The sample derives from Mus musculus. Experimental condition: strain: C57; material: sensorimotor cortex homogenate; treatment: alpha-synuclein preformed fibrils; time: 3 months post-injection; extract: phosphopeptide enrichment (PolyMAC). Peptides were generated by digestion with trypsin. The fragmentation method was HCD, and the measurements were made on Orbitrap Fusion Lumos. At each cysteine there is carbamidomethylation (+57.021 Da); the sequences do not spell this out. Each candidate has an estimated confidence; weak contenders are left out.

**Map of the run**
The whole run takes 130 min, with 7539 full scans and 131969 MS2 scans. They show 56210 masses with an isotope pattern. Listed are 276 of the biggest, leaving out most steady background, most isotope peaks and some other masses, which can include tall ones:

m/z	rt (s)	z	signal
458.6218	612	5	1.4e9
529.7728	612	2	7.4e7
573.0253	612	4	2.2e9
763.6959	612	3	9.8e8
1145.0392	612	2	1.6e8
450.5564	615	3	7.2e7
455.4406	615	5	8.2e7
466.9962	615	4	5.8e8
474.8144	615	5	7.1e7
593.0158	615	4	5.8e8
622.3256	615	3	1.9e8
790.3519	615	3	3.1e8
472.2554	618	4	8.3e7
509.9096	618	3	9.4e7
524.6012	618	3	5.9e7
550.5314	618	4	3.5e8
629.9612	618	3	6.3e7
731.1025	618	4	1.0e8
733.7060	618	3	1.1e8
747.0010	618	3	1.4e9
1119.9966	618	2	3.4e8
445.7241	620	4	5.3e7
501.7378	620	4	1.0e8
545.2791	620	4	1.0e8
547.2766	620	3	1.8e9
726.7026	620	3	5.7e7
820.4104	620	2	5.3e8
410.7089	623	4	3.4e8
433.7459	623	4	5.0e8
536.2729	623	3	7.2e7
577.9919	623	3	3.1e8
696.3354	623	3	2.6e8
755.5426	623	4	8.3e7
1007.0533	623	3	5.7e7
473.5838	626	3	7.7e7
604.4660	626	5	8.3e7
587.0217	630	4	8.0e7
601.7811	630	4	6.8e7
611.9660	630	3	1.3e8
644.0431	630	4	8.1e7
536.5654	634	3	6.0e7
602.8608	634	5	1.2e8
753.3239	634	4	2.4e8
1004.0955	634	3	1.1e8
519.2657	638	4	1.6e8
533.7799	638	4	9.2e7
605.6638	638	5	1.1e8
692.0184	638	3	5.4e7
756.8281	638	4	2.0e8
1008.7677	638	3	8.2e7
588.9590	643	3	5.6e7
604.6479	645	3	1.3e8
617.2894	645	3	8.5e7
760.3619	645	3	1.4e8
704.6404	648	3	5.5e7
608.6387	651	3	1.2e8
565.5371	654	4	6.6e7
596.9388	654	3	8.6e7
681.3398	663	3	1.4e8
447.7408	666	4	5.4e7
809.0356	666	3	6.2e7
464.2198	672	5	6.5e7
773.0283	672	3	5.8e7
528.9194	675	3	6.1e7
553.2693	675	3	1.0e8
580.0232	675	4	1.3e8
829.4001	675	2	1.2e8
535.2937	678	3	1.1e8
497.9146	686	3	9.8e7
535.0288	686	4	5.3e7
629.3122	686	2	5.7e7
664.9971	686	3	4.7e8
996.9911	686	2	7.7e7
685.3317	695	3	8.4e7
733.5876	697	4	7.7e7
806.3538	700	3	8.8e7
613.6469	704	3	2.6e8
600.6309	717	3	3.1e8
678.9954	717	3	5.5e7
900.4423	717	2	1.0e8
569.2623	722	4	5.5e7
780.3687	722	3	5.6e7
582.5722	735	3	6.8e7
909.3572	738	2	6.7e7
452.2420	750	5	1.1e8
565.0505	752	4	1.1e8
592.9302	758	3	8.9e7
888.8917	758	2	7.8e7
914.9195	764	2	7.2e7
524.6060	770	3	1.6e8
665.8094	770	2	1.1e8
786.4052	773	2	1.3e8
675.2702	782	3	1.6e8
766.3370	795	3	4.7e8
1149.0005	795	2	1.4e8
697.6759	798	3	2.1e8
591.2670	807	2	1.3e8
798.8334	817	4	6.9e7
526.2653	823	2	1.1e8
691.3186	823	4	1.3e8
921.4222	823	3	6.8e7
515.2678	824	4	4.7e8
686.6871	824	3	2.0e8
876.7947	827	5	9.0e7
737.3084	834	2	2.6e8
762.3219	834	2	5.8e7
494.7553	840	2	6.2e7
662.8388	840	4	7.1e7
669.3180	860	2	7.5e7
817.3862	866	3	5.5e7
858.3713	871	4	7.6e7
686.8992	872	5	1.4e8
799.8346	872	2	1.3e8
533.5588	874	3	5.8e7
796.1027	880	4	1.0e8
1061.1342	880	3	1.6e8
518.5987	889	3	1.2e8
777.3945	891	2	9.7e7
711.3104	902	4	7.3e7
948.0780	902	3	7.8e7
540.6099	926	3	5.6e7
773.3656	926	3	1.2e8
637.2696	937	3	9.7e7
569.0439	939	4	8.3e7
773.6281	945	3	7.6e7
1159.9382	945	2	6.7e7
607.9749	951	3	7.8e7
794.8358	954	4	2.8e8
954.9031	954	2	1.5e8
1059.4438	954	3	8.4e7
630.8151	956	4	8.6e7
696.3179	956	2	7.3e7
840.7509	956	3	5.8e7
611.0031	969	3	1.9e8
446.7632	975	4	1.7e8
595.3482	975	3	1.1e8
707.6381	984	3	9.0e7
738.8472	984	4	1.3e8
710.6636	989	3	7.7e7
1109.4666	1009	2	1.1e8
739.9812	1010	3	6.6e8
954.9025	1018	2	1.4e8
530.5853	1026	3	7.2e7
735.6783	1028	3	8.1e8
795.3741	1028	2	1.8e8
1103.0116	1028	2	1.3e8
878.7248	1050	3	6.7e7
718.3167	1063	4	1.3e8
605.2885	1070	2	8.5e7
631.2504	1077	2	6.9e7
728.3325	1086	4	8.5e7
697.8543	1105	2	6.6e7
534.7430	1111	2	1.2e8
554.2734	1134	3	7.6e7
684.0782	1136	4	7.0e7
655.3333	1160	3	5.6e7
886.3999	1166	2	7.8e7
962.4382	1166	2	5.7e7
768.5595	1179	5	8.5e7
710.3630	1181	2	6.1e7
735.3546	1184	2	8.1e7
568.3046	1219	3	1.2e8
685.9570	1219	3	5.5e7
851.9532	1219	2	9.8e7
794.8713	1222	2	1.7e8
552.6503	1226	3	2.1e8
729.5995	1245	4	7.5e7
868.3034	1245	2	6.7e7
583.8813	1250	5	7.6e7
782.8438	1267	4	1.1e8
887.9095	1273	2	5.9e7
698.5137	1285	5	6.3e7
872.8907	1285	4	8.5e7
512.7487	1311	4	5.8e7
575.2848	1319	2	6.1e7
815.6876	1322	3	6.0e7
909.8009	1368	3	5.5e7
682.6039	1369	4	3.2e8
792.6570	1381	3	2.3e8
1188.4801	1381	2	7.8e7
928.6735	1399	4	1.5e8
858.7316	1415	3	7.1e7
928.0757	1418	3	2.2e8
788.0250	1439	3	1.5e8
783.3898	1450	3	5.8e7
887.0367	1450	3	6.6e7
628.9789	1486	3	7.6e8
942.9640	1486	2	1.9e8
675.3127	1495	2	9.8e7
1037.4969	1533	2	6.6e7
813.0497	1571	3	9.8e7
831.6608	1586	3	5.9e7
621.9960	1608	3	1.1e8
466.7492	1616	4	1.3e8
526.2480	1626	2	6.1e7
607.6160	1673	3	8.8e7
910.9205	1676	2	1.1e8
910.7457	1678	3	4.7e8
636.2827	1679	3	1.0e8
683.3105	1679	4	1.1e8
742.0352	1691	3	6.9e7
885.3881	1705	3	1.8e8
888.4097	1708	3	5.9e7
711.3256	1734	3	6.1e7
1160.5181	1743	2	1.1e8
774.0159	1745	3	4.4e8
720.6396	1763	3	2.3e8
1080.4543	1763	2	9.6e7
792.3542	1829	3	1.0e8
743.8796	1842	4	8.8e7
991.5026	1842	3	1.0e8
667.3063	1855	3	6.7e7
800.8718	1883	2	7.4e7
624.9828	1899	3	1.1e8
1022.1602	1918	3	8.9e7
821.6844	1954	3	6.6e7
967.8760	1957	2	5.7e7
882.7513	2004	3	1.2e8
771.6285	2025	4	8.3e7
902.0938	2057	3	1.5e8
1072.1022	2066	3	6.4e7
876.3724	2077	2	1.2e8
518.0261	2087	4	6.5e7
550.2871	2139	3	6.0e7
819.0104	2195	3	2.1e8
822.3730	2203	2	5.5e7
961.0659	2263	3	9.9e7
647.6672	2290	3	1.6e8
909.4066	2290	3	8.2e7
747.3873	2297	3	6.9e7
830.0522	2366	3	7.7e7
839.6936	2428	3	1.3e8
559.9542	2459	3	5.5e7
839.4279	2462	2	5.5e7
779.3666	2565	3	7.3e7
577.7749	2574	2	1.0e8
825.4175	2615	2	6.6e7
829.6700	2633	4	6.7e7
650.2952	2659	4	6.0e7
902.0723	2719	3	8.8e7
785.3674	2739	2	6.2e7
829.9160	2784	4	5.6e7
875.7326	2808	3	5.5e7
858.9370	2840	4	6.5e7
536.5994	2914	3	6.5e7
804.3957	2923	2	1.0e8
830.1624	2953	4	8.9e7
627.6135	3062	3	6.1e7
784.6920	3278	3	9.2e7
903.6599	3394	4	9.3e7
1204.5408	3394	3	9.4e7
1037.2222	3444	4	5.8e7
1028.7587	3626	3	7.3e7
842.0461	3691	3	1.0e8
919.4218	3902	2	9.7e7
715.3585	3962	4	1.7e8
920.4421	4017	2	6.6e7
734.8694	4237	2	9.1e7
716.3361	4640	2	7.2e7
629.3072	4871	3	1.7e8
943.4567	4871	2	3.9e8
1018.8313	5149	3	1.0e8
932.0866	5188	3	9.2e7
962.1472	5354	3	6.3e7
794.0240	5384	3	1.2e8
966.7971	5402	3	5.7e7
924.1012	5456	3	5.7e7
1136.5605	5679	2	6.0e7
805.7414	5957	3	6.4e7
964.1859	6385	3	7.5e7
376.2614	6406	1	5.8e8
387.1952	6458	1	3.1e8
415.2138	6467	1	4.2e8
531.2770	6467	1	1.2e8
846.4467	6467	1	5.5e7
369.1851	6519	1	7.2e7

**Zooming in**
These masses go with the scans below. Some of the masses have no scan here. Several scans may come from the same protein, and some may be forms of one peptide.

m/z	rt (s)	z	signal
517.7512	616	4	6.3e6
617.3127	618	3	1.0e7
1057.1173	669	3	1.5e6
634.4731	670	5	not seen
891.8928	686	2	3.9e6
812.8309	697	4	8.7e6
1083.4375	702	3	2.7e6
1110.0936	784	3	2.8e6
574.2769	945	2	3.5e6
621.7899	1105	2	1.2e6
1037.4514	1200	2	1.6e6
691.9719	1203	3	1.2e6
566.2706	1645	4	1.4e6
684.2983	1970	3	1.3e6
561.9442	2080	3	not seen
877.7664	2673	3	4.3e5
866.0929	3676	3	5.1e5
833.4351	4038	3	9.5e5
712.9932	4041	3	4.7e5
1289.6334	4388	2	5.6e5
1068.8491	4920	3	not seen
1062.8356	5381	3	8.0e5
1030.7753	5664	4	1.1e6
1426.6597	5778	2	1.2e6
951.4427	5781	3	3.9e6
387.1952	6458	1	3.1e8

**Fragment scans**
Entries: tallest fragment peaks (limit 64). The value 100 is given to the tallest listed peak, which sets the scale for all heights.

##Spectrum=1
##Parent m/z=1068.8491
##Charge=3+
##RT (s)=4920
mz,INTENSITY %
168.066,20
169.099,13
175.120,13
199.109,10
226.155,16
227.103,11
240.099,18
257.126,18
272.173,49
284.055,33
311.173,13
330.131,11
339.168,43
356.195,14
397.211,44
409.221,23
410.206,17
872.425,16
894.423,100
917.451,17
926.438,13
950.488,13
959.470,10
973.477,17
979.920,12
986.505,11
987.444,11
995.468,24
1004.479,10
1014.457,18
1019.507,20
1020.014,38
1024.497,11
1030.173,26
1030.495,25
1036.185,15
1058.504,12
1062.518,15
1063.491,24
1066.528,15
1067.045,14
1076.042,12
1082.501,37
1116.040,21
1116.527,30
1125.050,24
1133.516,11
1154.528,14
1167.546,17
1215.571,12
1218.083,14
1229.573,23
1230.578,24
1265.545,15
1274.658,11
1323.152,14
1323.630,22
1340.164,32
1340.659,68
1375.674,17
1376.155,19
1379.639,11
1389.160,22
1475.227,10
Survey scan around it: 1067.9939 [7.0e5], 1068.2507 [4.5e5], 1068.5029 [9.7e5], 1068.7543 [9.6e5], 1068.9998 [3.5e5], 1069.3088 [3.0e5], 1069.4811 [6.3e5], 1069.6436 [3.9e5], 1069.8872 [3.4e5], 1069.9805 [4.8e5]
Match: QQVAPMDDETGKELVLALYDYQEKS[Phospho]PR picked at isotope +1
Reliability: highly likely, 90%
Source protein: Spectrin alpha chain, non-erythrocytic 1 (Sptan1, P16546)
Matched peaks: {"y1": 175.120, "b2-NH3": 240.099, "b2": 257.126, "y2": 272.173, "b3-NH3": 339.168, "b3": 356.195, "b4-H2O": 409.221, "b4-NH3": 410.206, "y8-H3PO4": 1004.479, "y9-H3PO4": 1167.546, "y23-H3PO4 2+": 1340.164, "y23-H3PO4 2+ M+1": 1340.659, "y24-H3PO4 2+": 1375.674}

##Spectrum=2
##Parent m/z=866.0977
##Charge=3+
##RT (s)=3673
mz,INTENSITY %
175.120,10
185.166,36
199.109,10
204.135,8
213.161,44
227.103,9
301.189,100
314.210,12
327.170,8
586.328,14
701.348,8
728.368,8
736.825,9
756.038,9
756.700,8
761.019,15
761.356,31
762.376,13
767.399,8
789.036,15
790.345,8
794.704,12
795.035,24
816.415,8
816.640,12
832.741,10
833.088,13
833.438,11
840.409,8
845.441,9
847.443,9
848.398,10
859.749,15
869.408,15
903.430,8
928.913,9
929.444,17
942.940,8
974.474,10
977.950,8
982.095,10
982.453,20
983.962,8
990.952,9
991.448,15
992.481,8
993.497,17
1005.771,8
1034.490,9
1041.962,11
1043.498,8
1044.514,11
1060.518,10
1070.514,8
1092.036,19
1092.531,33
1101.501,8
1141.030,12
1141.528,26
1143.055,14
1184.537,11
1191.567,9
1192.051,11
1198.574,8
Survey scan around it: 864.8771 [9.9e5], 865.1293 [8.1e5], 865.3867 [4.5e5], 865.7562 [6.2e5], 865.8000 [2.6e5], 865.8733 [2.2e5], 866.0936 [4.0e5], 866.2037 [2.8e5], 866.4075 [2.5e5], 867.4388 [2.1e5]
Match: VLTPTQVM[Oxidation]NRPSS[Phospho]ISWDGLDPGK picked at isotope +2
Reliability: less likely, 35%
Close rivals: VLTPTQVM[Oxidation]NRPS[Phospho]SISWDGLDPGK picked at isotope +2 (less likely, 25%); VLTPTQVM[Oxidation]N[Deamidated]RPS[Phospho]SISWDGLDPGK picked at isotope +1 (less likely, 20%); VLTPTQVM[Oxidation]NRPSSIS[Phospho]WDGLDPGK picked at isotope +2 (less likely, 5%)
Source protein: Phosphatidylethanolamine-binding protein 1 (Pebp1, P70296)
Matched peaks (top candidate): {"a2": 185.166, "y2": 204.135, "b2": 213.161, "y3": 301.189, "b3": 314.210, "int(PTQ)": 327.170, "y6": 586.328, "y7": 701.348, "y20 3+": 761.019, "y20 3+ M+1": 761.356, "y21 3+": 794.704, "y21 3+ M+1": 795.035, "p-NH3 3+": 859.749, "y8-H2O": 869.408, "y9": 974.474, "y17 2+": 977.950, "y18 2+": 1041.962, "y19-H3PO4 2+": 1043.498, "y10-NH3": 1070.514, "y20-H3PO4 2+": 1092.036, "y20-H3PO4 2+ M+1": 1092.531, "y20 2+": 1141.030, "y20 2+ M+1": 1141.528, "y21 2+": 1191.567}

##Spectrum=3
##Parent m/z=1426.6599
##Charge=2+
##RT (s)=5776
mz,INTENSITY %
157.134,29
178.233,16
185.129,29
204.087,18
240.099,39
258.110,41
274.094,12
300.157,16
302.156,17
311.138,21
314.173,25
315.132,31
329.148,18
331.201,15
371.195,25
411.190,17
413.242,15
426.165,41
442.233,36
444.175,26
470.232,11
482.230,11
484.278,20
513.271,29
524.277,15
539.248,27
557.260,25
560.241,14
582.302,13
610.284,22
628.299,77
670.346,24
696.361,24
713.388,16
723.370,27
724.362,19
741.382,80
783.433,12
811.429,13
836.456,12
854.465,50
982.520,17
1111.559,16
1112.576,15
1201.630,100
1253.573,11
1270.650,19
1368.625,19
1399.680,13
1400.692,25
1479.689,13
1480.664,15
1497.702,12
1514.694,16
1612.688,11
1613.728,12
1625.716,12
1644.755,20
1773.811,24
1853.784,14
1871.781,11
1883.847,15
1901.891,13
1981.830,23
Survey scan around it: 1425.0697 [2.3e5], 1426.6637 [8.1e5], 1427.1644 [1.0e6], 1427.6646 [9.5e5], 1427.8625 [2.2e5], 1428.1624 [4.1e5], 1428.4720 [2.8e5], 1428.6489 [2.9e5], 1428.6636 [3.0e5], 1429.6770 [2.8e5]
Match: AIEQADLLQEEDES[Phospho]PRSVLEEMGLA
Reliability: almost certain, 98%
Source protein: AP-1 complex subunit sigma-1A (Ap1s1, P61967)
Matched peaks: {"a2": 157.134, "b2": 185.129, "int(EQ-H2O)": 240.099, "int(EQ)": 258.110, "int(ADL)": 300.157, "int(MGL)": 302.156, "int(EQA-H2O)": 311.138, "b3": 314.173, "int(QAD)": 315.132, "int(EQA)": 329.148, "int(IEQ)": 371.195, "int(ADLL)": 413.242, "b4": 442.233, "int(EQAD)": 444.175, "int(LLQE)": 484.278, "b5": 513.271, "b6-H2O": 610.284, "b6": 628.299, "a7": 713.388, "b7-H2O": 723.370, "b7-NH3": 724.362, "b7": 741.382, "b8-H2O": 836.456, "b8": 854.465, "b9": 982.520, "b10": 1111.559, "y11": 1201.630, "y12-H3PO4": 1270.650, "y12": 1368.625, "y13-H3PO4": 1399.680, "y13-NH3": 1480.664, "y14": 1612.688, "y16-NH3": 1853.784, "y17-NH3": 1981.830}

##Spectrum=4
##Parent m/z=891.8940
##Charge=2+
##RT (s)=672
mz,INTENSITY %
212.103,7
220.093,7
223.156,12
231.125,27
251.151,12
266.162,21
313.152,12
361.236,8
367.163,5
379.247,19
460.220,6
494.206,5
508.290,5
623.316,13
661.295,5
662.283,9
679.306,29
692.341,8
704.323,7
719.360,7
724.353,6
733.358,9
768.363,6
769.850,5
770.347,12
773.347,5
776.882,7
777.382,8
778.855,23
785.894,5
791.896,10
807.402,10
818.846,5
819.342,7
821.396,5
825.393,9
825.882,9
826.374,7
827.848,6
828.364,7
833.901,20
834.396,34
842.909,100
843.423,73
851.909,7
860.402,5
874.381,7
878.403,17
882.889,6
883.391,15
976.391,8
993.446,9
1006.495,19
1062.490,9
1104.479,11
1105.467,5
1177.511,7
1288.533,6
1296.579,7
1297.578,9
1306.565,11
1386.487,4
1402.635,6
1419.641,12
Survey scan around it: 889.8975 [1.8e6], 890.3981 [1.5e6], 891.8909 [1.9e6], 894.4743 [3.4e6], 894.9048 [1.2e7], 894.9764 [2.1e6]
Match: HIEDS[Phospho]GEKPNTFSNK
Reliability: highly likely, 85%
Source protein: Secretogranin-1 (Chgb, P16014)
Matched peaks: {"a2": 223.156, "b2": 251.151, "int(PNT)": 313.152, "int(PNTF)": 460.220, "y6-H2O": 692.341, "b14-H3PO4 2+": 769.850, "y7": 807.402, "b14 2+": 818.846, "b14 2+ M+1": 819.342, "p-H3PO4 2+": 842.909, "b8-H3PO4": 878.403, "p-H2O 2+": 882.889, "p-NH3 2+": 883.391, "b8": 976.391, "b11": 1288.533}

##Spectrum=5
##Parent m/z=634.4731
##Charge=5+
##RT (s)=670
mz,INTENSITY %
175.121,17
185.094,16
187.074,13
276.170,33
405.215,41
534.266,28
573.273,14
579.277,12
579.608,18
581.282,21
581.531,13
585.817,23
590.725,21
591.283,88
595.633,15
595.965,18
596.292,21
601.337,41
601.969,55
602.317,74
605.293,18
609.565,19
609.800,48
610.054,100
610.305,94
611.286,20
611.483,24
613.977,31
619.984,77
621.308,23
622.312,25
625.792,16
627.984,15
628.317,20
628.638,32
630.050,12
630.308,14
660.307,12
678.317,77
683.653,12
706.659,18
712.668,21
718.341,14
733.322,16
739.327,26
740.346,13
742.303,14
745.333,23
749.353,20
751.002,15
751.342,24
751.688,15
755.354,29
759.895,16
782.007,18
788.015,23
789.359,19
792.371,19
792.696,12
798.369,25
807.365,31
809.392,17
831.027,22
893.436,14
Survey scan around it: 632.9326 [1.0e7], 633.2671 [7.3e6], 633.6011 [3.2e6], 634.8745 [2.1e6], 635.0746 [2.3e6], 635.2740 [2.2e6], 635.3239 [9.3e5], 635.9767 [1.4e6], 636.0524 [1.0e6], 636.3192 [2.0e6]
Match: ADAHS[Phospho]MELEEKTHSREQSSQESGEETR
Reliability: less likely, 35%
Close rivals: ADAHSMELEEKTHSREQSS[Phospho]QESGEETR (less likely, 20%); ADAHSMELEEKTHSREQS[Phospho]SQESGEETR (less likely, 20%); ADAHSMELEEKTHS[Phospho]REQSSQESGEETR (less likely, 10%)
Source protein: Secretogranin-1 (Chgb, P16014)
Matched peaks (top candidate): {"y1": 175.121, "b2": 187.074, "y2": 276.170, "y3": 405.215, "y4": 534.266, "y5-H2O": 573.273, "y5": 591.283, "y6-H2O": 660.307, "y6": 678.317, "y19 3+": 745.333, "b20 3+": 788.015, "y7-H2O": 789.359, "y7": 807.365, "b21 3+": 831.027}

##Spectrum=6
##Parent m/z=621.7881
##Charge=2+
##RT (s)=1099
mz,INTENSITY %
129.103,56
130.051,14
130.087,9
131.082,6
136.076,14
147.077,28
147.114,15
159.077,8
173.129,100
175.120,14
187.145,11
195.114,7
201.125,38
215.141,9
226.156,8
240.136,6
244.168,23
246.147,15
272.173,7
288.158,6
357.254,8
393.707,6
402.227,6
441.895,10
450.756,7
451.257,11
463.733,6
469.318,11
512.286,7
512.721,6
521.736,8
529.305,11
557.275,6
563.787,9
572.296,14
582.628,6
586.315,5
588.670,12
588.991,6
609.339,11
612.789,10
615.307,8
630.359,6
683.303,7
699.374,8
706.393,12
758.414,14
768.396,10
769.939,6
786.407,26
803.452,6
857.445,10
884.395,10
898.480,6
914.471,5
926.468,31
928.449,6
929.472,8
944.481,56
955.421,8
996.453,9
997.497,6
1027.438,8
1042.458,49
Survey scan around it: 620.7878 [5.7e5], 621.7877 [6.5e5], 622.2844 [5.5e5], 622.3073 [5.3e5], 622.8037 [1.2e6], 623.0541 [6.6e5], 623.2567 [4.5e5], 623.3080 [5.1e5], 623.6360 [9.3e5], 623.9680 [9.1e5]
Match: TVSASS[Phospho]TGDLPK
Reliability: about even, 55%
Close rivals: TVSAS[Phospho]STGDLPK (about even, 40%)
Source protein: SRSF protein kinase 2 (Srpk2, O54781)
Matched peaks (top candidate): {"y1-H2O": 129.103, "y1-NH3": 130.087, "int(SA-CO)": 131.082, "y1": 147.114, "int(SA)": 159.077, "a2": 173.129, "b2": 201.125, "y2-H2O": 226.156, "y2": 244.168, "b3": 288.158, "y3": 357.254, "y8-H3PO4 2+": 393.707, "y5-NH3": 512.286, "y10-H2O 2+": 512.721, "y10 2+": 521.736, "y5": 529.305, "p-H2O 2+": 612.789, "y6": 630.359, "y7-H3PO4": 699.374, "y8-H3PO4": 786.407, "y9-H3PO4": 857.445, "y8": 884.395, "y10-H3PO4": 944.481, "y9": 955.421, "y10": 1042.458}

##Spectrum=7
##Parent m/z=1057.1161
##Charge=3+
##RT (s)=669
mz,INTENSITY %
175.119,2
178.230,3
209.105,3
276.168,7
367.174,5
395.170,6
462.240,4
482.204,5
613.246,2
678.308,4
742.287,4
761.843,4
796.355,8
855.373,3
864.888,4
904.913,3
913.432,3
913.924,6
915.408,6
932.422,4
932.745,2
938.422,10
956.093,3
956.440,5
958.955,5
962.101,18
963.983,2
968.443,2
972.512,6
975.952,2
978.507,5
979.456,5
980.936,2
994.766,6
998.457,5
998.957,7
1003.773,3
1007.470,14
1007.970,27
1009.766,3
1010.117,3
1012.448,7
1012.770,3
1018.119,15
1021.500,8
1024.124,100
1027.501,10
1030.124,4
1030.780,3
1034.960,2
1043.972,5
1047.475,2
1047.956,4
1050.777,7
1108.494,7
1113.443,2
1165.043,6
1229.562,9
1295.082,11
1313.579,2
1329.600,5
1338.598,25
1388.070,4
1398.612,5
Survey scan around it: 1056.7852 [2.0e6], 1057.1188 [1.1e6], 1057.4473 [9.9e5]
Match: ADAHSMELEEKTHS[Phospho]REQSSQESGEETR picked at isotope +1
Reliability: about even, 45%
Close rivals: ADAHSMELEEKTHSREQSS[Phospho]QESGEETR picked at isotope +1 (less likely, 25%); ADAHSMELEEKTHSREQS[Phospho]SQESGEETR picked at isotope +1 (less likely, 25%)
Source protein: Secretogranin-1 (Chgb, P16014)
Matched peaks (top candidate): {"y1": 175.119, "int(AH)": 209.105, "y2": 276.168, "a4": 367.174, "b4": 395.170, "b5": 482.204, "b6": 613.246, "y6": 678.308, "b7": 742.287, "y13 2+": 761.843, "y14-H3PO4 2+": 796.355, "b8": 855.373, "y15-H3PO4 2+": 864.888, "y16-H3PO4 2+": 915.408, "y17-H3PO4 2+": 979.456, "y25 3+": 994.766, "p-H3PO4 3+": 1024.124, "y18-H3PO4 2+": 1043.972, "p-H2O 3+": 1050.777, "y19-H3PO4 2+": 1108.494, "b10": 1113.443, "y20-H3PO4 2+": 1165.043, "y21-H3PO4 2+": 1229.562, "y22-H3PO4 2+": 1295.082, "y23-H3PO4 2+": 1338.598}

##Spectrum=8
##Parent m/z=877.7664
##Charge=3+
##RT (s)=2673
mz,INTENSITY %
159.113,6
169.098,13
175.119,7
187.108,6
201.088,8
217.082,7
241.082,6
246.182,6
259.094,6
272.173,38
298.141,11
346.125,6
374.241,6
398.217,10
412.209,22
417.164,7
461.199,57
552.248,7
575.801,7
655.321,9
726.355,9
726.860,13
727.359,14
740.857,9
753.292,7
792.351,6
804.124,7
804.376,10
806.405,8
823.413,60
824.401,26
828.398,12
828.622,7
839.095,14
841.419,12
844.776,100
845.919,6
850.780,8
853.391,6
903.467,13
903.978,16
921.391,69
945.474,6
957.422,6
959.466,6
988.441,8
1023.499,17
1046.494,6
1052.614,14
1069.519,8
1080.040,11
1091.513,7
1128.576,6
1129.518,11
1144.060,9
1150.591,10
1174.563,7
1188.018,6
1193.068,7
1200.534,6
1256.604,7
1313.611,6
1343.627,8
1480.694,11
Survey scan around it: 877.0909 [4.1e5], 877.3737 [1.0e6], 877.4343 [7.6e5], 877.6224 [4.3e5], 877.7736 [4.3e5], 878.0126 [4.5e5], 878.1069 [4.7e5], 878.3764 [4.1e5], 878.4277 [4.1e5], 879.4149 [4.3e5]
Match: ALCAEADRLQQSHPLS[Phospho]ASQIQVK picked at isotope +1
Reliability: about even, 50%
Close rivals: ALCAEADRLQQSHPLSAS[Phospho]QIQVK picked at isotope +1 (about even, 40%)
Source protein: Spectrin alpha chain, non-erythrocytic 1 (Sptan1, P16546)
Matched peaks (top candidate): {"y2": 246.182, "y3": 374.241, "y10 2+": 575.801, "b13 2+": 740.857, "p-H3PO4 3+": 844.776, "b15 2+": 845.919, "b18-H3PO4 2+": 959.466, "b19-H3PO4 2+": 1023.499, "y10-H3PO4": 1052.614, "b20-H3PO4 2+": 1080.040, "b21-H3PO4 2+": 1144.060, "y10": 1150.591, "b21 2+": 1193.068, "b11": 1256.604, "b12": 1343.627, "b13": 1480.694}

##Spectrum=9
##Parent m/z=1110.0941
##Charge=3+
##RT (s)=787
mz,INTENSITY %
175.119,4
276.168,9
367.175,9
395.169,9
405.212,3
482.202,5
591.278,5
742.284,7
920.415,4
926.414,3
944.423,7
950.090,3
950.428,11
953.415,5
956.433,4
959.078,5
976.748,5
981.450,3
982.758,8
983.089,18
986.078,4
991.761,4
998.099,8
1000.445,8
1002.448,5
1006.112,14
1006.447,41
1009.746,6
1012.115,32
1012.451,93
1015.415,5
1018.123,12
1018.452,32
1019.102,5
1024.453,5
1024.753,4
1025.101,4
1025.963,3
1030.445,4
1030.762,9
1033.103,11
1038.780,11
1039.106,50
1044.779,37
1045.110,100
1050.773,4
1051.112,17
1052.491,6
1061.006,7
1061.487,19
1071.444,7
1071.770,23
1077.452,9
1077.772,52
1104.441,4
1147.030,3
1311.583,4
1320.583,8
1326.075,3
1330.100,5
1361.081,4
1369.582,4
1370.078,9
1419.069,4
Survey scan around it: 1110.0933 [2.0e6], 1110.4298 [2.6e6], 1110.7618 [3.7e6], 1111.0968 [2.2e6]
Match: ADAHSMELEEKTHS[Phospho]REQS[Phospho]SQES[Phospho]GEETR
Reliability: less likely, 20%
Close rivals: ADAHSMELEEKTHS[Phospho]REQSS[Phospho]QES[Phospho]GEETR (less likely, 20%); ADAHSMELEEKT[Phospho]HSREQS[Phospho]SQES[Phospho]GEETR (less likely, 15%); ADAHSMELEEKT[Phospho]HSREQSS[Phospho]QES[Phospho]GEETR (less likely, 15%)
Source protein: Secretogranin-1 (Chgb, P16014), if the peptide is right
Matched peaks (top candidate): {"y1": 175.119, "y2": 276.168, "a4": 367.175, "b4": 395.169, "y3": 405.212, "b5": 482.202, "y5": 591.278, "b7": 742.284, "b17-H3PO4 2+": 981.450, "b17 2+": 1030.445}

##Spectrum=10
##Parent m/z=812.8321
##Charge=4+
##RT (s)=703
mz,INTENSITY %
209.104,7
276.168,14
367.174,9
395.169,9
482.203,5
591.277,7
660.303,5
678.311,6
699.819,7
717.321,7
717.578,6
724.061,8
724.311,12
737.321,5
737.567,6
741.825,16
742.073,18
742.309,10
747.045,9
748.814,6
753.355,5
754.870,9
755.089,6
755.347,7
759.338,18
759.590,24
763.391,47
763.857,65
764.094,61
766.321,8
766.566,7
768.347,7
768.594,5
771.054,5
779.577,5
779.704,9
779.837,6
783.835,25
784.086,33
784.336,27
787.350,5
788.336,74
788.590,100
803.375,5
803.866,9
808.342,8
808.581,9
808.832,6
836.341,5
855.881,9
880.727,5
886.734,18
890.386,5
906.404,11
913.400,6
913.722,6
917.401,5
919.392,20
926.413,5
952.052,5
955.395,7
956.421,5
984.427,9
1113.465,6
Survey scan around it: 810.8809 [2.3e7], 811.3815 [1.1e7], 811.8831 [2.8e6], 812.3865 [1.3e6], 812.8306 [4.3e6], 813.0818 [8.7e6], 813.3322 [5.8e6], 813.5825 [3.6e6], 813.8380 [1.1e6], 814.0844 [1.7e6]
Match: ADAHSMELEEKTHSREQSS[Phospho]QES[Phospho]GEETR
Reliability: less likely, 20%
Close rivals: ADAHSMELEEKTHSREQS[Phospho]S[Phospho]QESGEETR (less likely, 20%); ADAHSMELEEKTHSREQS[Phospho]SQES[Phospho]GEETR (less likely, 15%); ADAHSMELEEKTHS[Phospho]REQS[Phospho]SQESGEETR (less likely, 10%)
Source protein: Secretogranin-1 (Chgb, P16014), if the peptide is right
Matched peaks (top candidate): {"y2": 276.168, "a4": 367.174, "b4": 395.169, "b5": 482.203, "y5": 591.277, "y6-H3PO4": 660.303, "b14 2+": 783.835, "b14 2+ M+1": 784.336, "p-H3PO4 4+": 788.336, "p-H3PO4 4+ M+1": 788.590, "p-H2O 4+": 808.342, "p-NH3 4+": 808.581, "p-NH3 4+ M+1": 808.832, "y20 3+": 836.341, "y8-H3PO4": 917.401, "b16 2+": 926.413, "y23 3+": 952.052, "y16-H3PO4 2+": 955.395, "a9": 956.421, "b9": 984.427, "b10": 1113.465}

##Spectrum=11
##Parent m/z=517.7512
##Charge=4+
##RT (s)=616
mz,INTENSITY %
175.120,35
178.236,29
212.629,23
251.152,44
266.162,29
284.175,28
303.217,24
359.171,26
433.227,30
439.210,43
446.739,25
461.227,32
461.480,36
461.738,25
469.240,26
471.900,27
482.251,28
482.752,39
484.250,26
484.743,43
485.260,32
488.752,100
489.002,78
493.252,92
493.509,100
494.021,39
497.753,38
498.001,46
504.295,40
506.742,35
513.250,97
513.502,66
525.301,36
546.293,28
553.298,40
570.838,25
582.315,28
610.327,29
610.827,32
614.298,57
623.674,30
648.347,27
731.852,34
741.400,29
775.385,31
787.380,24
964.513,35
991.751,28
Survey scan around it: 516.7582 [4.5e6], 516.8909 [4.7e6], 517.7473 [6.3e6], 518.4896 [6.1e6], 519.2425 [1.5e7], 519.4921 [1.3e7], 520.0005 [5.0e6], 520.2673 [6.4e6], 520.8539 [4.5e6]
Match: KHIEDS[Phospho]GEKPNTFSNKR picked at isotope +1
Reliability: more likely than not, 75%
Source protein: Secretogranin-1 (Chgb, P16014), if the peptide is right
Matched peaks: {"y1": 175.120, "b2": 266.162, "y2": 303.217, "y8 2+": 482.251, "y8 2+ M+1": 482.752, "y4": 504.295, "p-NH3 4+": 513.250, "p-NH3 4+ M+1": 513.502, "y9 2+": 546.293, "y10 2+": 610.827}

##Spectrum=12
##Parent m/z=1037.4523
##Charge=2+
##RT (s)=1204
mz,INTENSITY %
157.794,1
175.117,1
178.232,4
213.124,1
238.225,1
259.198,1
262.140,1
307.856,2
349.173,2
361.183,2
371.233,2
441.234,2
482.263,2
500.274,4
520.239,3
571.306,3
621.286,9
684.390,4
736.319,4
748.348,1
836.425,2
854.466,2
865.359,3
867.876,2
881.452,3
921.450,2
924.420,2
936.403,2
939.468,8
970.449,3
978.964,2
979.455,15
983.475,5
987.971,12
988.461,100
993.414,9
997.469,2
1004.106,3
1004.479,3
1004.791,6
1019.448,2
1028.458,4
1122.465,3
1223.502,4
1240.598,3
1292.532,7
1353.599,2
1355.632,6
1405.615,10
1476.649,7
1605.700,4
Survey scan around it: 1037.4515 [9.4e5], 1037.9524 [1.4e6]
Match: KLEEALS[Phospho]TEGAEDTGNSDK
Reliability: highly likely, 90%
Close rivals: KLEEALST[Phospho]EGAEDTGNSDK (less likely, 5%)
Source protein: Protein phosphatase 1G (Ppm1g, Q61074)
Matched peaks (top candidate): {"y2": 262.140, "y3": 349.173, "b3": 371.233, "b4-H2O": 482.263, "b4": 500.274, "y5": 520.239, "b5": 571.306, "y6": 621.286, "b6": 684.390, "y7": 736.319, "b8-H3PO4": 854.466, "y8": 865.359, "y17-H3PO4 2+": 867.876, "y18-H3PO4 2+": 924.420, "y9": 936.403, "p-H3PO4 2+": 988.461, "y10": 993.414, "p-H2O 2+": 1028.458, "y11": 1122.465, "y12": 1223.502, "b12-H3PO4": 1240.598, "y13-H3PO4": 1292.532, "b13-H3PO4": 1355.632, "y14-H3PO4": 1405.615, "y15-H3PO4": 1476.649, "y16-H3PO4": 1605.700}

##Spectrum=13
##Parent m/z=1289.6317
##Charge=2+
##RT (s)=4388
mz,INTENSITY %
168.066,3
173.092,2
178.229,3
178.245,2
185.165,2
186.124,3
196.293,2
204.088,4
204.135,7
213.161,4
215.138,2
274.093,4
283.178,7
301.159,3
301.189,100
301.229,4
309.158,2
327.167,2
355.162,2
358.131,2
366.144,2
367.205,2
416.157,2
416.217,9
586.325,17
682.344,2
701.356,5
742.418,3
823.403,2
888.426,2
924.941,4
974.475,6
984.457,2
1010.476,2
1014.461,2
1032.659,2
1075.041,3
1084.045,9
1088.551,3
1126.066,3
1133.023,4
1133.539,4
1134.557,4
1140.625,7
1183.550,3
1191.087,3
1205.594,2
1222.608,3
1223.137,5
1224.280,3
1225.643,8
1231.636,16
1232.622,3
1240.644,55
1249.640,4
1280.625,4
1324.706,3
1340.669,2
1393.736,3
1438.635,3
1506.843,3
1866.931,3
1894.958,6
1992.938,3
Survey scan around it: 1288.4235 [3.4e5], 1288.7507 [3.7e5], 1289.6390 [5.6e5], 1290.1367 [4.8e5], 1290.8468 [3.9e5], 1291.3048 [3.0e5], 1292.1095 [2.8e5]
Match: VLTPTQVMNRPSS[Phospho]ISWDGLDPGK
Reliability: highly likely, 90%
Close rivals: VLTPTQVMNRPS[Phospho]SISWDGLDPGK (less likely, 5%)
Source protein: Phosphatidylethanolamine-binding protein 1 (Pebp1, P70296)
Matched peaks (top candidate): {"a2": 185.165, "y2-H2O": 186.124, "y2": 204.135, "b2": 213.161, "int(LT)": 215.138, "y3-H2O": 283.178, "y3": 301.189, "int(PTQ-H2O)": 309.158, "int(PTQ)": 327.167, "y4": 416.217, "y6": 586.325, "y7": 701.356, "y9": 974.475, "y20-H3PO4 2+": 1084.045, "y20 2+": 1133.023, "y21-H3PO4 2+": 1134.557, "b10": 1140.625, "y21 2+": 1183.550, "p-H3PO4 2+": 1240.644, "p-H2O 2+": 1280.625, "b12": 1324.706, "y13-H3PO4": 1340.669, "b13-H3PO4": 1393.736, "y13": 1438.635, "b17-H3PO4": 1894.958, "b17": 1992.938}

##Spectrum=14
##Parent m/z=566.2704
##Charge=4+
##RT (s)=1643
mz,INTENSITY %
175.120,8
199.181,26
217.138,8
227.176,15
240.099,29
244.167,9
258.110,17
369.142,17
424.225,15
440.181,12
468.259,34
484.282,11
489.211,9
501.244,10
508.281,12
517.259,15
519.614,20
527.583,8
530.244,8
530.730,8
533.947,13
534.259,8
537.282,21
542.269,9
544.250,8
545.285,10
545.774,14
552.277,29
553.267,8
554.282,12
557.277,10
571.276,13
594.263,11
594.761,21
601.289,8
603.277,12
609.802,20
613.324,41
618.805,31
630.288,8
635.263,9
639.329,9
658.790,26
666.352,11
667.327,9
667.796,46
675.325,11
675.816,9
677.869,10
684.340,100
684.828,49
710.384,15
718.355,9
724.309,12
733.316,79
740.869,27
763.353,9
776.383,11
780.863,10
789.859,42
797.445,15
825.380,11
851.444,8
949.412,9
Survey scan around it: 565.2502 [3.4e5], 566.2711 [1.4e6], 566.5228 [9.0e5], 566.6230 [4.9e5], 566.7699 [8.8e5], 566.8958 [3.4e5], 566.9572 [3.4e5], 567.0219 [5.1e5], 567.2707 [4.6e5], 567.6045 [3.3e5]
Match: LLEQEALMEQQDAKS[Phospho]PSHK
Reliability: almost certain, 98%
Source protein: Formin-like protein 2 (Fmnl2, A2APV2)
Matched peaks: {"a2": 199.181, "b2": 227.176, "int(EQ-H2O)": 240.099, "int(EQ)": 258.110, "y4": 468.259, "b4": 484.282, "y12 3+": 489.211, "y9-H2O 2+": 530.244, "y9-NH3 2+": 530.730, "y5-H3PO4": 537.282, "y10-H3PO4 2+": 554.282, "y10-H2O 2+": 594.263, "y10-NH3 2+": 594.761, "y10 2+": 603.277, "b5": 613.324, "y11-H3PO4 2+": 618.805, "y5": 635.263, "y11-H2O 2+": 658.790, "b6-H2O": 666.352, "b6-NH3": 667.327, "y11 2+": 667.796, "y12-H3PO4 2+": 684.340, "y12-H2O 2+": 724.309, "y12 2+": 733.316, "y13-H3PO4 2+": 740.869, "y6": 763.353, "y14-H3PO4 2+": 776.383, "y13-H2O 2+": 780.863, "y13 2+": 789.859, "b7": 797.445, "y14 2+": 825.380, "y8-H3PO4": 851.444, "y8": 949.412}

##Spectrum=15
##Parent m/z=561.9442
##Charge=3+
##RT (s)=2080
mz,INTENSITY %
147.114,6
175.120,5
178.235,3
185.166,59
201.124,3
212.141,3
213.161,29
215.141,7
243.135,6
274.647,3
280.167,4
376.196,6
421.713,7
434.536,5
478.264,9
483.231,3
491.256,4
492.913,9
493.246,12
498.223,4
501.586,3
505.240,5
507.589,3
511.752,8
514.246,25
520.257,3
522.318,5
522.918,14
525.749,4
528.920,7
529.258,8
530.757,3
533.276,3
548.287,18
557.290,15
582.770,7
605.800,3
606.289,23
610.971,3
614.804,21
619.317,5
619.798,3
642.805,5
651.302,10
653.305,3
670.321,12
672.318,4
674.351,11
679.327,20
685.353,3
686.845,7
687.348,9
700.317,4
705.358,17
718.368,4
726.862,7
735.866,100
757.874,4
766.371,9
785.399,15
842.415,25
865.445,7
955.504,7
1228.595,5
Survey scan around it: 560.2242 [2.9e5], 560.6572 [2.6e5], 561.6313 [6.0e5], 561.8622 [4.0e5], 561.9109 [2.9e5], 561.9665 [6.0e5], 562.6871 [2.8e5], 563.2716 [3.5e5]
Match: GEAGREELGSNSPPQR
Reliability: highly likely, 90%
Source protein: Dipeptidylpeptidase 10 (Dpp10, D3Z5I7)
Matched peaks: {"y1": 175.120, "y8 2+": 421.713, "y9 2+": 478.264, "b13 2+": 642.805, "y12 2+": 685.353, "y13-NH3 2+": 705.358, "y7": 785.399, "b8": 842.415, "y9": 955.504}

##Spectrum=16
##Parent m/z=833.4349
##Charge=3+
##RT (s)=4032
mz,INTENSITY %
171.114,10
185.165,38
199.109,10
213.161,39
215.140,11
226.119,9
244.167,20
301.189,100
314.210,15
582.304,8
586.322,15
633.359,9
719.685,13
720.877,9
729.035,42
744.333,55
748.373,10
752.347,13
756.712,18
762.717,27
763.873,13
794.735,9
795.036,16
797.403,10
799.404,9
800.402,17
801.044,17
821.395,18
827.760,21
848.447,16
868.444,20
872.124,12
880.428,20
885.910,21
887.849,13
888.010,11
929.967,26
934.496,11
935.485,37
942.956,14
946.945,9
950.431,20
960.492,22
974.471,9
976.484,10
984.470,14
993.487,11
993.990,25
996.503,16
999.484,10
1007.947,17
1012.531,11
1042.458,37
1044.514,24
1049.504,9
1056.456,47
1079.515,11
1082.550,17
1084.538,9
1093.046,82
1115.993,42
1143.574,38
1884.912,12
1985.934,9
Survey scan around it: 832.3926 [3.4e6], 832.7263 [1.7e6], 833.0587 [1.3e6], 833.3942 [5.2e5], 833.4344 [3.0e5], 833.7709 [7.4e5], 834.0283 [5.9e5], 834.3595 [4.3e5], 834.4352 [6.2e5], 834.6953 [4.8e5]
Against scan 13, this peptide measures about 79.97 Da lighter. Shared peaks include that scan's b2, y3, y6 and y9. Shifted by that mass, divided by the ion's charge: scan 13's y20 2+ to 1093.046, y21 2+ to 1143.574.
Match: VLTPTQVMNRPSSISWDGLDPGK
Reliability: highly likely, 90%
Source protein: Phosphatidylethanolamine-binding protein 1 (Pebp1, P70296)
Matched peaks: {"a2": 185.165, "b2": 213.161, "y3": 301.189, "b3": 314.210, "y6": 586.322, "y20 3+": 729.035, "y21 3+": 762.717, "p-NH3 3+": 827.760, "y16 2+": 880.428, "y17 2+": 929.967, "y9": 974.471, "b18-H2O 2+": 976.484, "y18 2+": 993.990, "y19 2+": 1044.514, "y20-NH3 2+": 1084.538, "y20 2+": 1093.046, "y21 2+": 1143.574}

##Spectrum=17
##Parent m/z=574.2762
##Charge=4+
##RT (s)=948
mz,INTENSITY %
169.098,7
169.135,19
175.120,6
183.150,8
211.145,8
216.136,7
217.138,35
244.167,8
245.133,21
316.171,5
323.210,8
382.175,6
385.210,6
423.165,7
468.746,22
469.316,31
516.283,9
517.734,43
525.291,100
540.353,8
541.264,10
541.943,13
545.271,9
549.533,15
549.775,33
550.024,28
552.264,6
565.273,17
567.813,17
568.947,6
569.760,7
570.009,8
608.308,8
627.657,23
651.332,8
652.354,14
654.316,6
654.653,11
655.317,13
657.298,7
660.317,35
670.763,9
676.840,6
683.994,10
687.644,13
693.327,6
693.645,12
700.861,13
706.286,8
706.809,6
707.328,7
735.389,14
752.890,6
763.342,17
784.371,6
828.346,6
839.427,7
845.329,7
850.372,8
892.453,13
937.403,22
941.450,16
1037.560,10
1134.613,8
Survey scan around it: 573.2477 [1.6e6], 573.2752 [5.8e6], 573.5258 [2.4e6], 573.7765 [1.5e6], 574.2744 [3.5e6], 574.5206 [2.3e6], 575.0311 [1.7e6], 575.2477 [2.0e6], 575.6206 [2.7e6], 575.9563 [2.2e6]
Match: unassigned

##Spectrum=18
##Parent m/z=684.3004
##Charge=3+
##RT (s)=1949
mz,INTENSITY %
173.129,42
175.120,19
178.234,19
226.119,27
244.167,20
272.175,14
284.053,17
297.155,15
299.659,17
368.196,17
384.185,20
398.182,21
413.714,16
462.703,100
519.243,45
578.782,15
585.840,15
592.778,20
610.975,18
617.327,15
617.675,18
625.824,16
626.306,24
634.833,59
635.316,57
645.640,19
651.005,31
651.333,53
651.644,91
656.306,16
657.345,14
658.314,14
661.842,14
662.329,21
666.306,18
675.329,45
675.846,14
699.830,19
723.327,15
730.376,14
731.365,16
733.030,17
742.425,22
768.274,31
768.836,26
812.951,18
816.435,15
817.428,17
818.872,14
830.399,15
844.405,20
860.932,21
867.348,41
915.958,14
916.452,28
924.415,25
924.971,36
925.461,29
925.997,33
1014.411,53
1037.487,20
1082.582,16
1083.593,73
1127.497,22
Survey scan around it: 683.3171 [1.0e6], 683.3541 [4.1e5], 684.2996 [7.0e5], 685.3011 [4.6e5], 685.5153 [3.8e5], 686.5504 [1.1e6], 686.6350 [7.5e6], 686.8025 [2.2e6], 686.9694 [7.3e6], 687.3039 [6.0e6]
Match: RRSS[Phospho]EVEIFVDCECGK
Reliability: about even, 55%
Close rivals: RRS[Phospho]SEVEIFVDCECGK (less likely, 35%)
Source protein: Tryptophan 5-hydroxylase 2 (Tph2, Q8CGV2)
Matched peaks (top candidate): {"b5-H3PO4 2+": 299.659, "b6 2+": 398.182, "b7-H3PO4 2+": 413.714, "b7 2+": 462.703, "b8 2+": 519.243, "b9 2+": 592.778, "p-H3PO4 3+": 651.644, "b11 2+": 699.830, "y6": 768.274, "y7": 867.348, "y8": 1014.411, "b8": 1037.487, "y9": 1127.497}

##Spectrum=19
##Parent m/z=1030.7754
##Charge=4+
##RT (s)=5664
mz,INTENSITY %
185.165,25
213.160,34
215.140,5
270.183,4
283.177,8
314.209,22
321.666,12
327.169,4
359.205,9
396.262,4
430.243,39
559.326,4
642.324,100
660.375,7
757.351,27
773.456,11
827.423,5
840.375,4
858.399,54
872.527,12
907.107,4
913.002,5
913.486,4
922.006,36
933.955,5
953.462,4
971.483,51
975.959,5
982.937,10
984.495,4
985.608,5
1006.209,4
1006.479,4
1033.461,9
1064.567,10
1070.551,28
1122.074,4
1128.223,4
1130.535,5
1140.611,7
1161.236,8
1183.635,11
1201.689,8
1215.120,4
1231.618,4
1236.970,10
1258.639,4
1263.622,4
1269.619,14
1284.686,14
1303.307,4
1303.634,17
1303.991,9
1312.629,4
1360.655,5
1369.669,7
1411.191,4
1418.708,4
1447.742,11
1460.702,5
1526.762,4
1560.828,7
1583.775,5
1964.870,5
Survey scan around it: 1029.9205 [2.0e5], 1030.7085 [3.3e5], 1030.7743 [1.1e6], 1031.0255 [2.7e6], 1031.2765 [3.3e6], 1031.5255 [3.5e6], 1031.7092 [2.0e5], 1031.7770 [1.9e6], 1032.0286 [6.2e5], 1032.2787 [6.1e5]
Match: VLTPTQVMNRPS[Phospho]SISWDGLDPGKLYTLVLTDPDAPSR
Reliability: about even, 40%
Close rivals: VLTPTQVMNRPSS[Phospho]ISWDGLDPGKLYTLVLTDPDAPSR (less likely, 35%); VLTPT[Phospho]QVMNRPSSISWDGLDPGKLYTLVLTDPDAPSR (less likely, 15%); VLTPTQVMNRPSSIS[Phospho]WDGLDPGKLYTLVLTDPDAPSR (less likely, 5%)
Source protein: Phosphatidylethanolamine-binding protein 1 (Pebp1, P70296)
Matched peaks (top candidate): {"a2": 185.165, "b2": 213.160, "int(LT)": 215.140, "int(PGK)": 283.177, "b3": 314.209, "y6 2+": 321.666, "int(PTQ)": 327.169, "y3": 359.205, "int(PGKL)": 396.262, "y4": 430.243, "int(PGKLY)": 559.326, "y6": 642.324, "int(PGKLYT)": 660.375, "y7": 757.351, "y8": 858.399, "y17-H2O 2+": 913.002, "y17-NH3 2+": 913.486, "y17 2+": 922.006, "y9-H2O": 953.462, "y9": 971.483, "y20 2+": 1064.567, "y10": 1070.551, "y21 2+": 1122.074, "b20-H2O 2+": 1130.535, "b10": 1140.611, "y11": 1183.635, "y22 2+": 1215.120, "b23-H3PO4 2+": 1231.618, "y23 2+": 1258.639, "y34 3+": 1269.619, "y12": 1284.686, "y35 3+": 1303.307, "y35 3+ M+1": 1303.634, "b25 2+": 1418.708, "y13": 1447.742, "b26-NH3 2+": 1460.702, "y14": 1560.828}

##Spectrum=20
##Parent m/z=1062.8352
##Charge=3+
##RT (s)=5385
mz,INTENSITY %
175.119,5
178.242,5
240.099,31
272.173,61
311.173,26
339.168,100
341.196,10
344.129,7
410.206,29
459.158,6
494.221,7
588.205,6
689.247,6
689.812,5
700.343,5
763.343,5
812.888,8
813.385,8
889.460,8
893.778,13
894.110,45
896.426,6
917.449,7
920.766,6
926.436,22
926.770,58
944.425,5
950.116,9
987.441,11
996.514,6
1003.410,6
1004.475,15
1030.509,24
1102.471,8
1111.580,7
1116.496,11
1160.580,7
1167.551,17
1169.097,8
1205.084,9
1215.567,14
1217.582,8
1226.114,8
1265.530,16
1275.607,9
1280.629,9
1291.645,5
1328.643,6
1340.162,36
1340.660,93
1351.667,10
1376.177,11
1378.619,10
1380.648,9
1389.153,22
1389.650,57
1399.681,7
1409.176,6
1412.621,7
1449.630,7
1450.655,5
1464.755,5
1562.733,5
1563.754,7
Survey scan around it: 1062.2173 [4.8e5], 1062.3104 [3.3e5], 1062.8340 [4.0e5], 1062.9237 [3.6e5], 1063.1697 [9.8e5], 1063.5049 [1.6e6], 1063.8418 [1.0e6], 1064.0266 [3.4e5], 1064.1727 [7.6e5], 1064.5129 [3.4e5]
Match: [Gln->pyro-Glu]-QQVAPMDDETGKELVLALYDYQEKS[Phospho]PR
Reliability: almost certain, 99%
Source protein: Spectrin alpha chain, non-erythrocytic 1 (Sptan1, P16546)
Matched peaks: {"y1": 175.119, "b2": 240.099, "y2": 272.173, "a3": 311.173, "b3": 339.168, "y3-H3PO4": 341.196, "int(PMD)": 344.129, "b4": 410.206, "int(PMDD)": 459.158, "y7 2+": 494.221, "int(PMDDE)": 588.205, "int(PMDDET)": 689.247, "y10 2+": 689.812, "b14 2+": 763.343, "b15 2+": 812.888, "b15 2+ M+1": 813.385, "y7-H3PO4": 889.460, "b17-NH3 2+": 896.426, "y24 3+": 950.116, "y7": 987.441, "y8-H3PO4": 1004.475, "y8": 1102.471, "y9-H3PO4": 1167.551, "y20 2+": 1217.582, "y21-H3PO4 2+": 1226.114, "y9": 1265.530, "y10-H3PO4": 1280.629, "y22-H3PO4 2+": 1291.645, "y23-H3PO4 2+": 1340.162, "y23-H3PO4 2+ M+1": 1340.660, "y11-H3PO4": 1351.667, "y10": 1378.619, "y23-NH3 2+": 1380.648, "y23 2+": 1389.153, "y23 2+ M+1": 1389.650, "b25-H3PO4 2+": 1409.176, "b13": 1412.621, "y11": 1449.630, "y12-H3PO4": 1464.755, "y12": 1562.733}

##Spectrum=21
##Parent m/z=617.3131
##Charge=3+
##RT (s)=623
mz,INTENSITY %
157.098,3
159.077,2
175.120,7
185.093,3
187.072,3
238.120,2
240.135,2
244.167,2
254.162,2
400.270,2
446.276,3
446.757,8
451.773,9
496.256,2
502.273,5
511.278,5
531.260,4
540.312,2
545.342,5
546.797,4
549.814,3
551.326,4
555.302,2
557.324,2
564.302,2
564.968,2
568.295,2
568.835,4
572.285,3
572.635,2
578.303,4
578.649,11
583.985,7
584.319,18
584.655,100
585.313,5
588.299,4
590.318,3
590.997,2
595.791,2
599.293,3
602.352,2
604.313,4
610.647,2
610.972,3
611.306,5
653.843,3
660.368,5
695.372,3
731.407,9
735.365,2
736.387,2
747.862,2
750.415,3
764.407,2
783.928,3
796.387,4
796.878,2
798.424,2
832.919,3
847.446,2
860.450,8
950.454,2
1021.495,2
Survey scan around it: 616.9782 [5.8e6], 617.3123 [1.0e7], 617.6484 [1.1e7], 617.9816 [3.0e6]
Match: RPS[Phospho]PKESKEADVATVR
Reliability: more likely than not, 70%
Close rivals: RPSPKES[Phospho]KEADVATVR (less likely, 30%)
Source protein: Secretogranin-1 (Chgb, P16014)
Matched peaks (top candidate): {"int(AD-CO)": 159.077, "y1": 175.120, "int(AD)": 187.072, "b2": 254.162, "y4": 446.276, "b8-H3PO4 2+": 446.757, "b9-H3PO4 2+": 511.278, "y5": 545.342, "b10-H3PO4 2+": 546.797, "p-H3PO4 3+": 584.655, "b11-H3PO4 2+": 604.313, "p-H2O 3+": 611.306, "b12-H3PO4 2+": 653.843, "y6": 660.368, "y7": 731.407, "b7-H3PO4": 764.407, "y15-H3PO4 2+": 798.424, "y8": 860.450}

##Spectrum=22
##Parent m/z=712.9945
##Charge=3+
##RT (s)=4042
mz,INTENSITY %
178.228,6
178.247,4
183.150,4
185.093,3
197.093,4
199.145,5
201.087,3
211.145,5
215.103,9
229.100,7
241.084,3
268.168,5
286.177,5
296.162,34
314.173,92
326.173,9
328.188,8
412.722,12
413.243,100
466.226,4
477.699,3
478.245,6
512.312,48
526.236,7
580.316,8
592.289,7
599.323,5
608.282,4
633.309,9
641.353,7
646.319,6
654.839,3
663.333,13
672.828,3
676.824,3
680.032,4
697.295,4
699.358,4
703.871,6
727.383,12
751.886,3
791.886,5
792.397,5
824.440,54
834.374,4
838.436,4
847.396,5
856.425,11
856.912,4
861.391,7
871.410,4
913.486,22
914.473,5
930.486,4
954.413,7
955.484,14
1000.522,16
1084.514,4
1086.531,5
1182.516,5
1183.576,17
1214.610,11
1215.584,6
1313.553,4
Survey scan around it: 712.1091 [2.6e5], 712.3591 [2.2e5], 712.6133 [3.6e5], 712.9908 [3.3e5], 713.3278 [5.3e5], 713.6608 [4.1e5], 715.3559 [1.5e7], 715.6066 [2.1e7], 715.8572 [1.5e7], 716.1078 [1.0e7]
Match: S[Phospho]KSGSGLQEPMMPFGASAFK
Reliability: more likely than not, 65%
Close rivals: SKSGS[Phospho]GLQEPMMPFGASAFK (less likely, 15%); SKS[Phospho]GSGLQEPMMPFGASAFK (less likely, 10%)
Source protein: Serine/threonine-protein kinase PAK 5 (Pak5, Q8C015)
Matched peaks (top candidate): {"y8 2+": 412.722, "b9 2+": 477.699, "y9 2+": 478.245, "b10 2+": 526.236, "y6": 580.316, "y11 2+": 592.289, "b7-H3PO4": 599.323, "b12-H3PO4 2+": 608.282, "b7": 697.295, "y7": 727.383, "y8": 824.440, "b16-H2O 2+": 834.374, "b9-H3PO4": 856.425, "b9": 954.413, "y9": 955.484, "b11-H3PO4": 1084.514, "y10": 1086.531, "b11": 1182.516, "y11": 1183.576, "b12-H3PO4": 1215.584, "b12": 1313.553}

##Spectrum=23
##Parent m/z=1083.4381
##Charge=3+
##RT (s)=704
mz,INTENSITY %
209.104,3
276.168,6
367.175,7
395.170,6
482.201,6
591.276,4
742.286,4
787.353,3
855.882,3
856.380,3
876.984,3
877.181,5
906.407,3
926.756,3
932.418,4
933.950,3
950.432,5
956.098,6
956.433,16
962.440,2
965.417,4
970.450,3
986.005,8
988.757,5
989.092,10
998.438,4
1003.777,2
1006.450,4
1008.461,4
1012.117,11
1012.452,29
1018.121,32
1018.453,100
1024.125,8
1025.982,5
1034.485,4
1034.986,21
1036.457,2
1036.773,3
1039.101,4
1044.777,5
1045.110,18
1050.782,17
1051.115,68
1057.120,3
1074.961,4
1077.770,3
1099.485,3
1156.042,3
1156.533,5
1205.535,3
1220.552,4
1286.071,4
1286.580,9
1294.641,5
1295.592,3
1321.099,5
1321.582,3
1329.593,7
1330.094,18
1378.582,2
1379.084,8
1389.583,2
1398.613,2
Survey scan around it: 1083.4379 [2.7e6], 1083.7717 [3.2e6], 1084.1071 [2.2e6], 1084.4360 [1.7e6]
Match: ADAHSMELEEKTHSREQS[Phospho]SQES[Phospho]GEETR
Reliability: less likely, 15%
Close rivals: ADAHSMELEEKTHSREQSS[Phospho]QES[Phospho]GEETR (less likely, 15%); ADAHSMELEEKTHSREQS[Phospho]S[Phospho]QESGEETR (less likely, 10%); ADAHSMELEEKTHS[Phospho]REQSSQES[Phospho]GEETR (less likely, 5%)
Source protein: Secretogranin-1 (Chgb, P16014), if the peptide is right
Matched peaks (top candidate): {"y2": 276.168, "a4": 367.175, "b4": 395.170, "b5": 482.201, "y5": 591.276, "b7": 742.286, "p-H3PO4 3+": 1050.782, "p-NH3 3+": 1077.770, "y23-H3PO4 2+": 1378.582, "y23-H3PO4 2+ M+1": 1379.084}

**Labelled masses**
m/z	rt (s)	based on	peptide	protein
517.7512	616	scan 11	KHIEDS[Phospho]GEKPNTFSNKR picked at isotope +1 (uncertain)	Chgb, if the peptide is right
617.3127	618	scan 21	RPS[Phospho]PKESKEADVATVR (site uncertain)	Chgb
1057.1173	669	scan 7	ADAHSMELEEKTHS[Phospho]REQSSQESGEETR picked at isotope +1 (site uncertain)	Chgb
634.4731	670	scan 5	ADAHS[Phospho]MELEEKTHSREQSSQESGEETR (site uncertain)	Chgb
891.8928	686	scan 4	HIEDS[Phospho]GEKPNTFSNK	Chgb
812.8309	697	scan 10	ADAHSMELEEKTHSREQSS[Phospho]QES[Phospho]GEETR (only a guess)	Chgb, if the peptide is right
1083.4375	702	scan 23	ADAHSMELEEKTHSREQS[Phospho]SQES[Phospho]GEETR (only a guess)	Chgb, if the peptide is right
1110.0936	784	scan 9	ADAHSMELEEKTHS[Phospho]REQS[Phospho]SQES[Phospho]GEETR (only a guess)	Chgb, if the peptide is right
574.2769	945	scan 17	unknown	-
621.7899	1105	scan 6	TVSASS[Phospho]TGDLPK (site uncertain)	Srpk2
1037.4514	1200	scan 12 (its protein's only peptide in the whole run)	KLEEALS[Phospho]TEGAEDTGNSDK (site uncertain)	Ppm1g (rests on one peptide)
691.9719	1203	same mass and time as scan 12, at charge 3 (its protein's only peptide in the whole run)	KLEEALS[Phospho]TEGAEDTGNSDK (site uncertain)	Ppm1g (rests on one peptide)
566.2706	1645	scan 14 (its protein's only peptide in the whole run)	LLEQEALMEQQDAKS[Phospho]PSHK	Fmnl2 (rests on one peptide)
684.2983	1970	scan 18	RRSS[Phospho]EVEIFVDCECGK (site uncertain)	Tph2
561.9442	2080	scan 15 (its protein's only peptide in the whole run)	GEAGREELGSNSPPQR	Dpp10 (rests on one peptide)
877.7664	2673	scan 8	ALCAEADRLQQSHPLS[Phospho]ASQIQVK picked at isotope +1 (site uncertain)	Sptan1
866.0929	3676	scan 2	VLTPTQVM[Oxidation]NRPSS[Phospho]ISWDGLDPGK picked at isotope +2 (modification uncertain)	Pebp1
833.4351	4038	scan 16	VLTPTQVMNRPSSISWDGLDPGK	Pebp1
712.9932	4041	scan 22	S[Phospho]KSGSGLQEPMMPFGASAFK (site uncertain)	Pak5
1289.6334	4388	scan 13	VLTPTQVMNRPSS[Phospho]ISWDGLDPGK (site uncertain)	Pebp1
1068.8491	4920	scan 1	QQVAPMDDETGKELVLALYDYQEKS[Phospho]PR picked at isotope +1	Sptan1
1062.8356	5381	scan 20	[Gln->pyro-Glu]-QQVAPMDDETGKELVLALYDYQEKS[Phospho]PR	Sptan1
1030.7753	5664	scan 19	VLTPTQVMNRPS[Phospho]SISWDGLDPGKLYTLVLTDPDAPSR (site uncertain)	Pebp1
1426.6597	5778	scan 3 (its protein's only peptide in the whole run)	AIEQADLLQEEDES[Phospho]PRSVLEEMGLA	Ap1s1 (rests on one peptide)
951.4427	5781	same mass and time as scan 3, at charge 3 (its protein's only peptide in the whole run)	AIEQADLLQEEDES[Phospho]PRSVLEEMGLA	Ap1s1 (rests on one peptide)
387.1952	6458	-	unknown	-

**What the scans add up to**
- Scans 1, 8 and 20: 2 peptides of Spectrin alpha chain, non-erythrocytic 1 (Sptan1, P16546). These scans cover residues 313-335 and 958-984 of its 2472 residues.
- Scans 2, 13, 16 and 19: 2 peptides of Phosphatidylethanolamine-binding protein 1 (Pebp1, P70296). These scans cover residues 40-76 of its 187 residues.
- Scans 4, 5, 7 and 21: 3 peptides of Secretogranin-1 (Chgb, P16014). These scans cover residues 186-200, 216-242 and 312-327 of its 677 residues. Scans 9, 10, 11 and 23 may belong here too.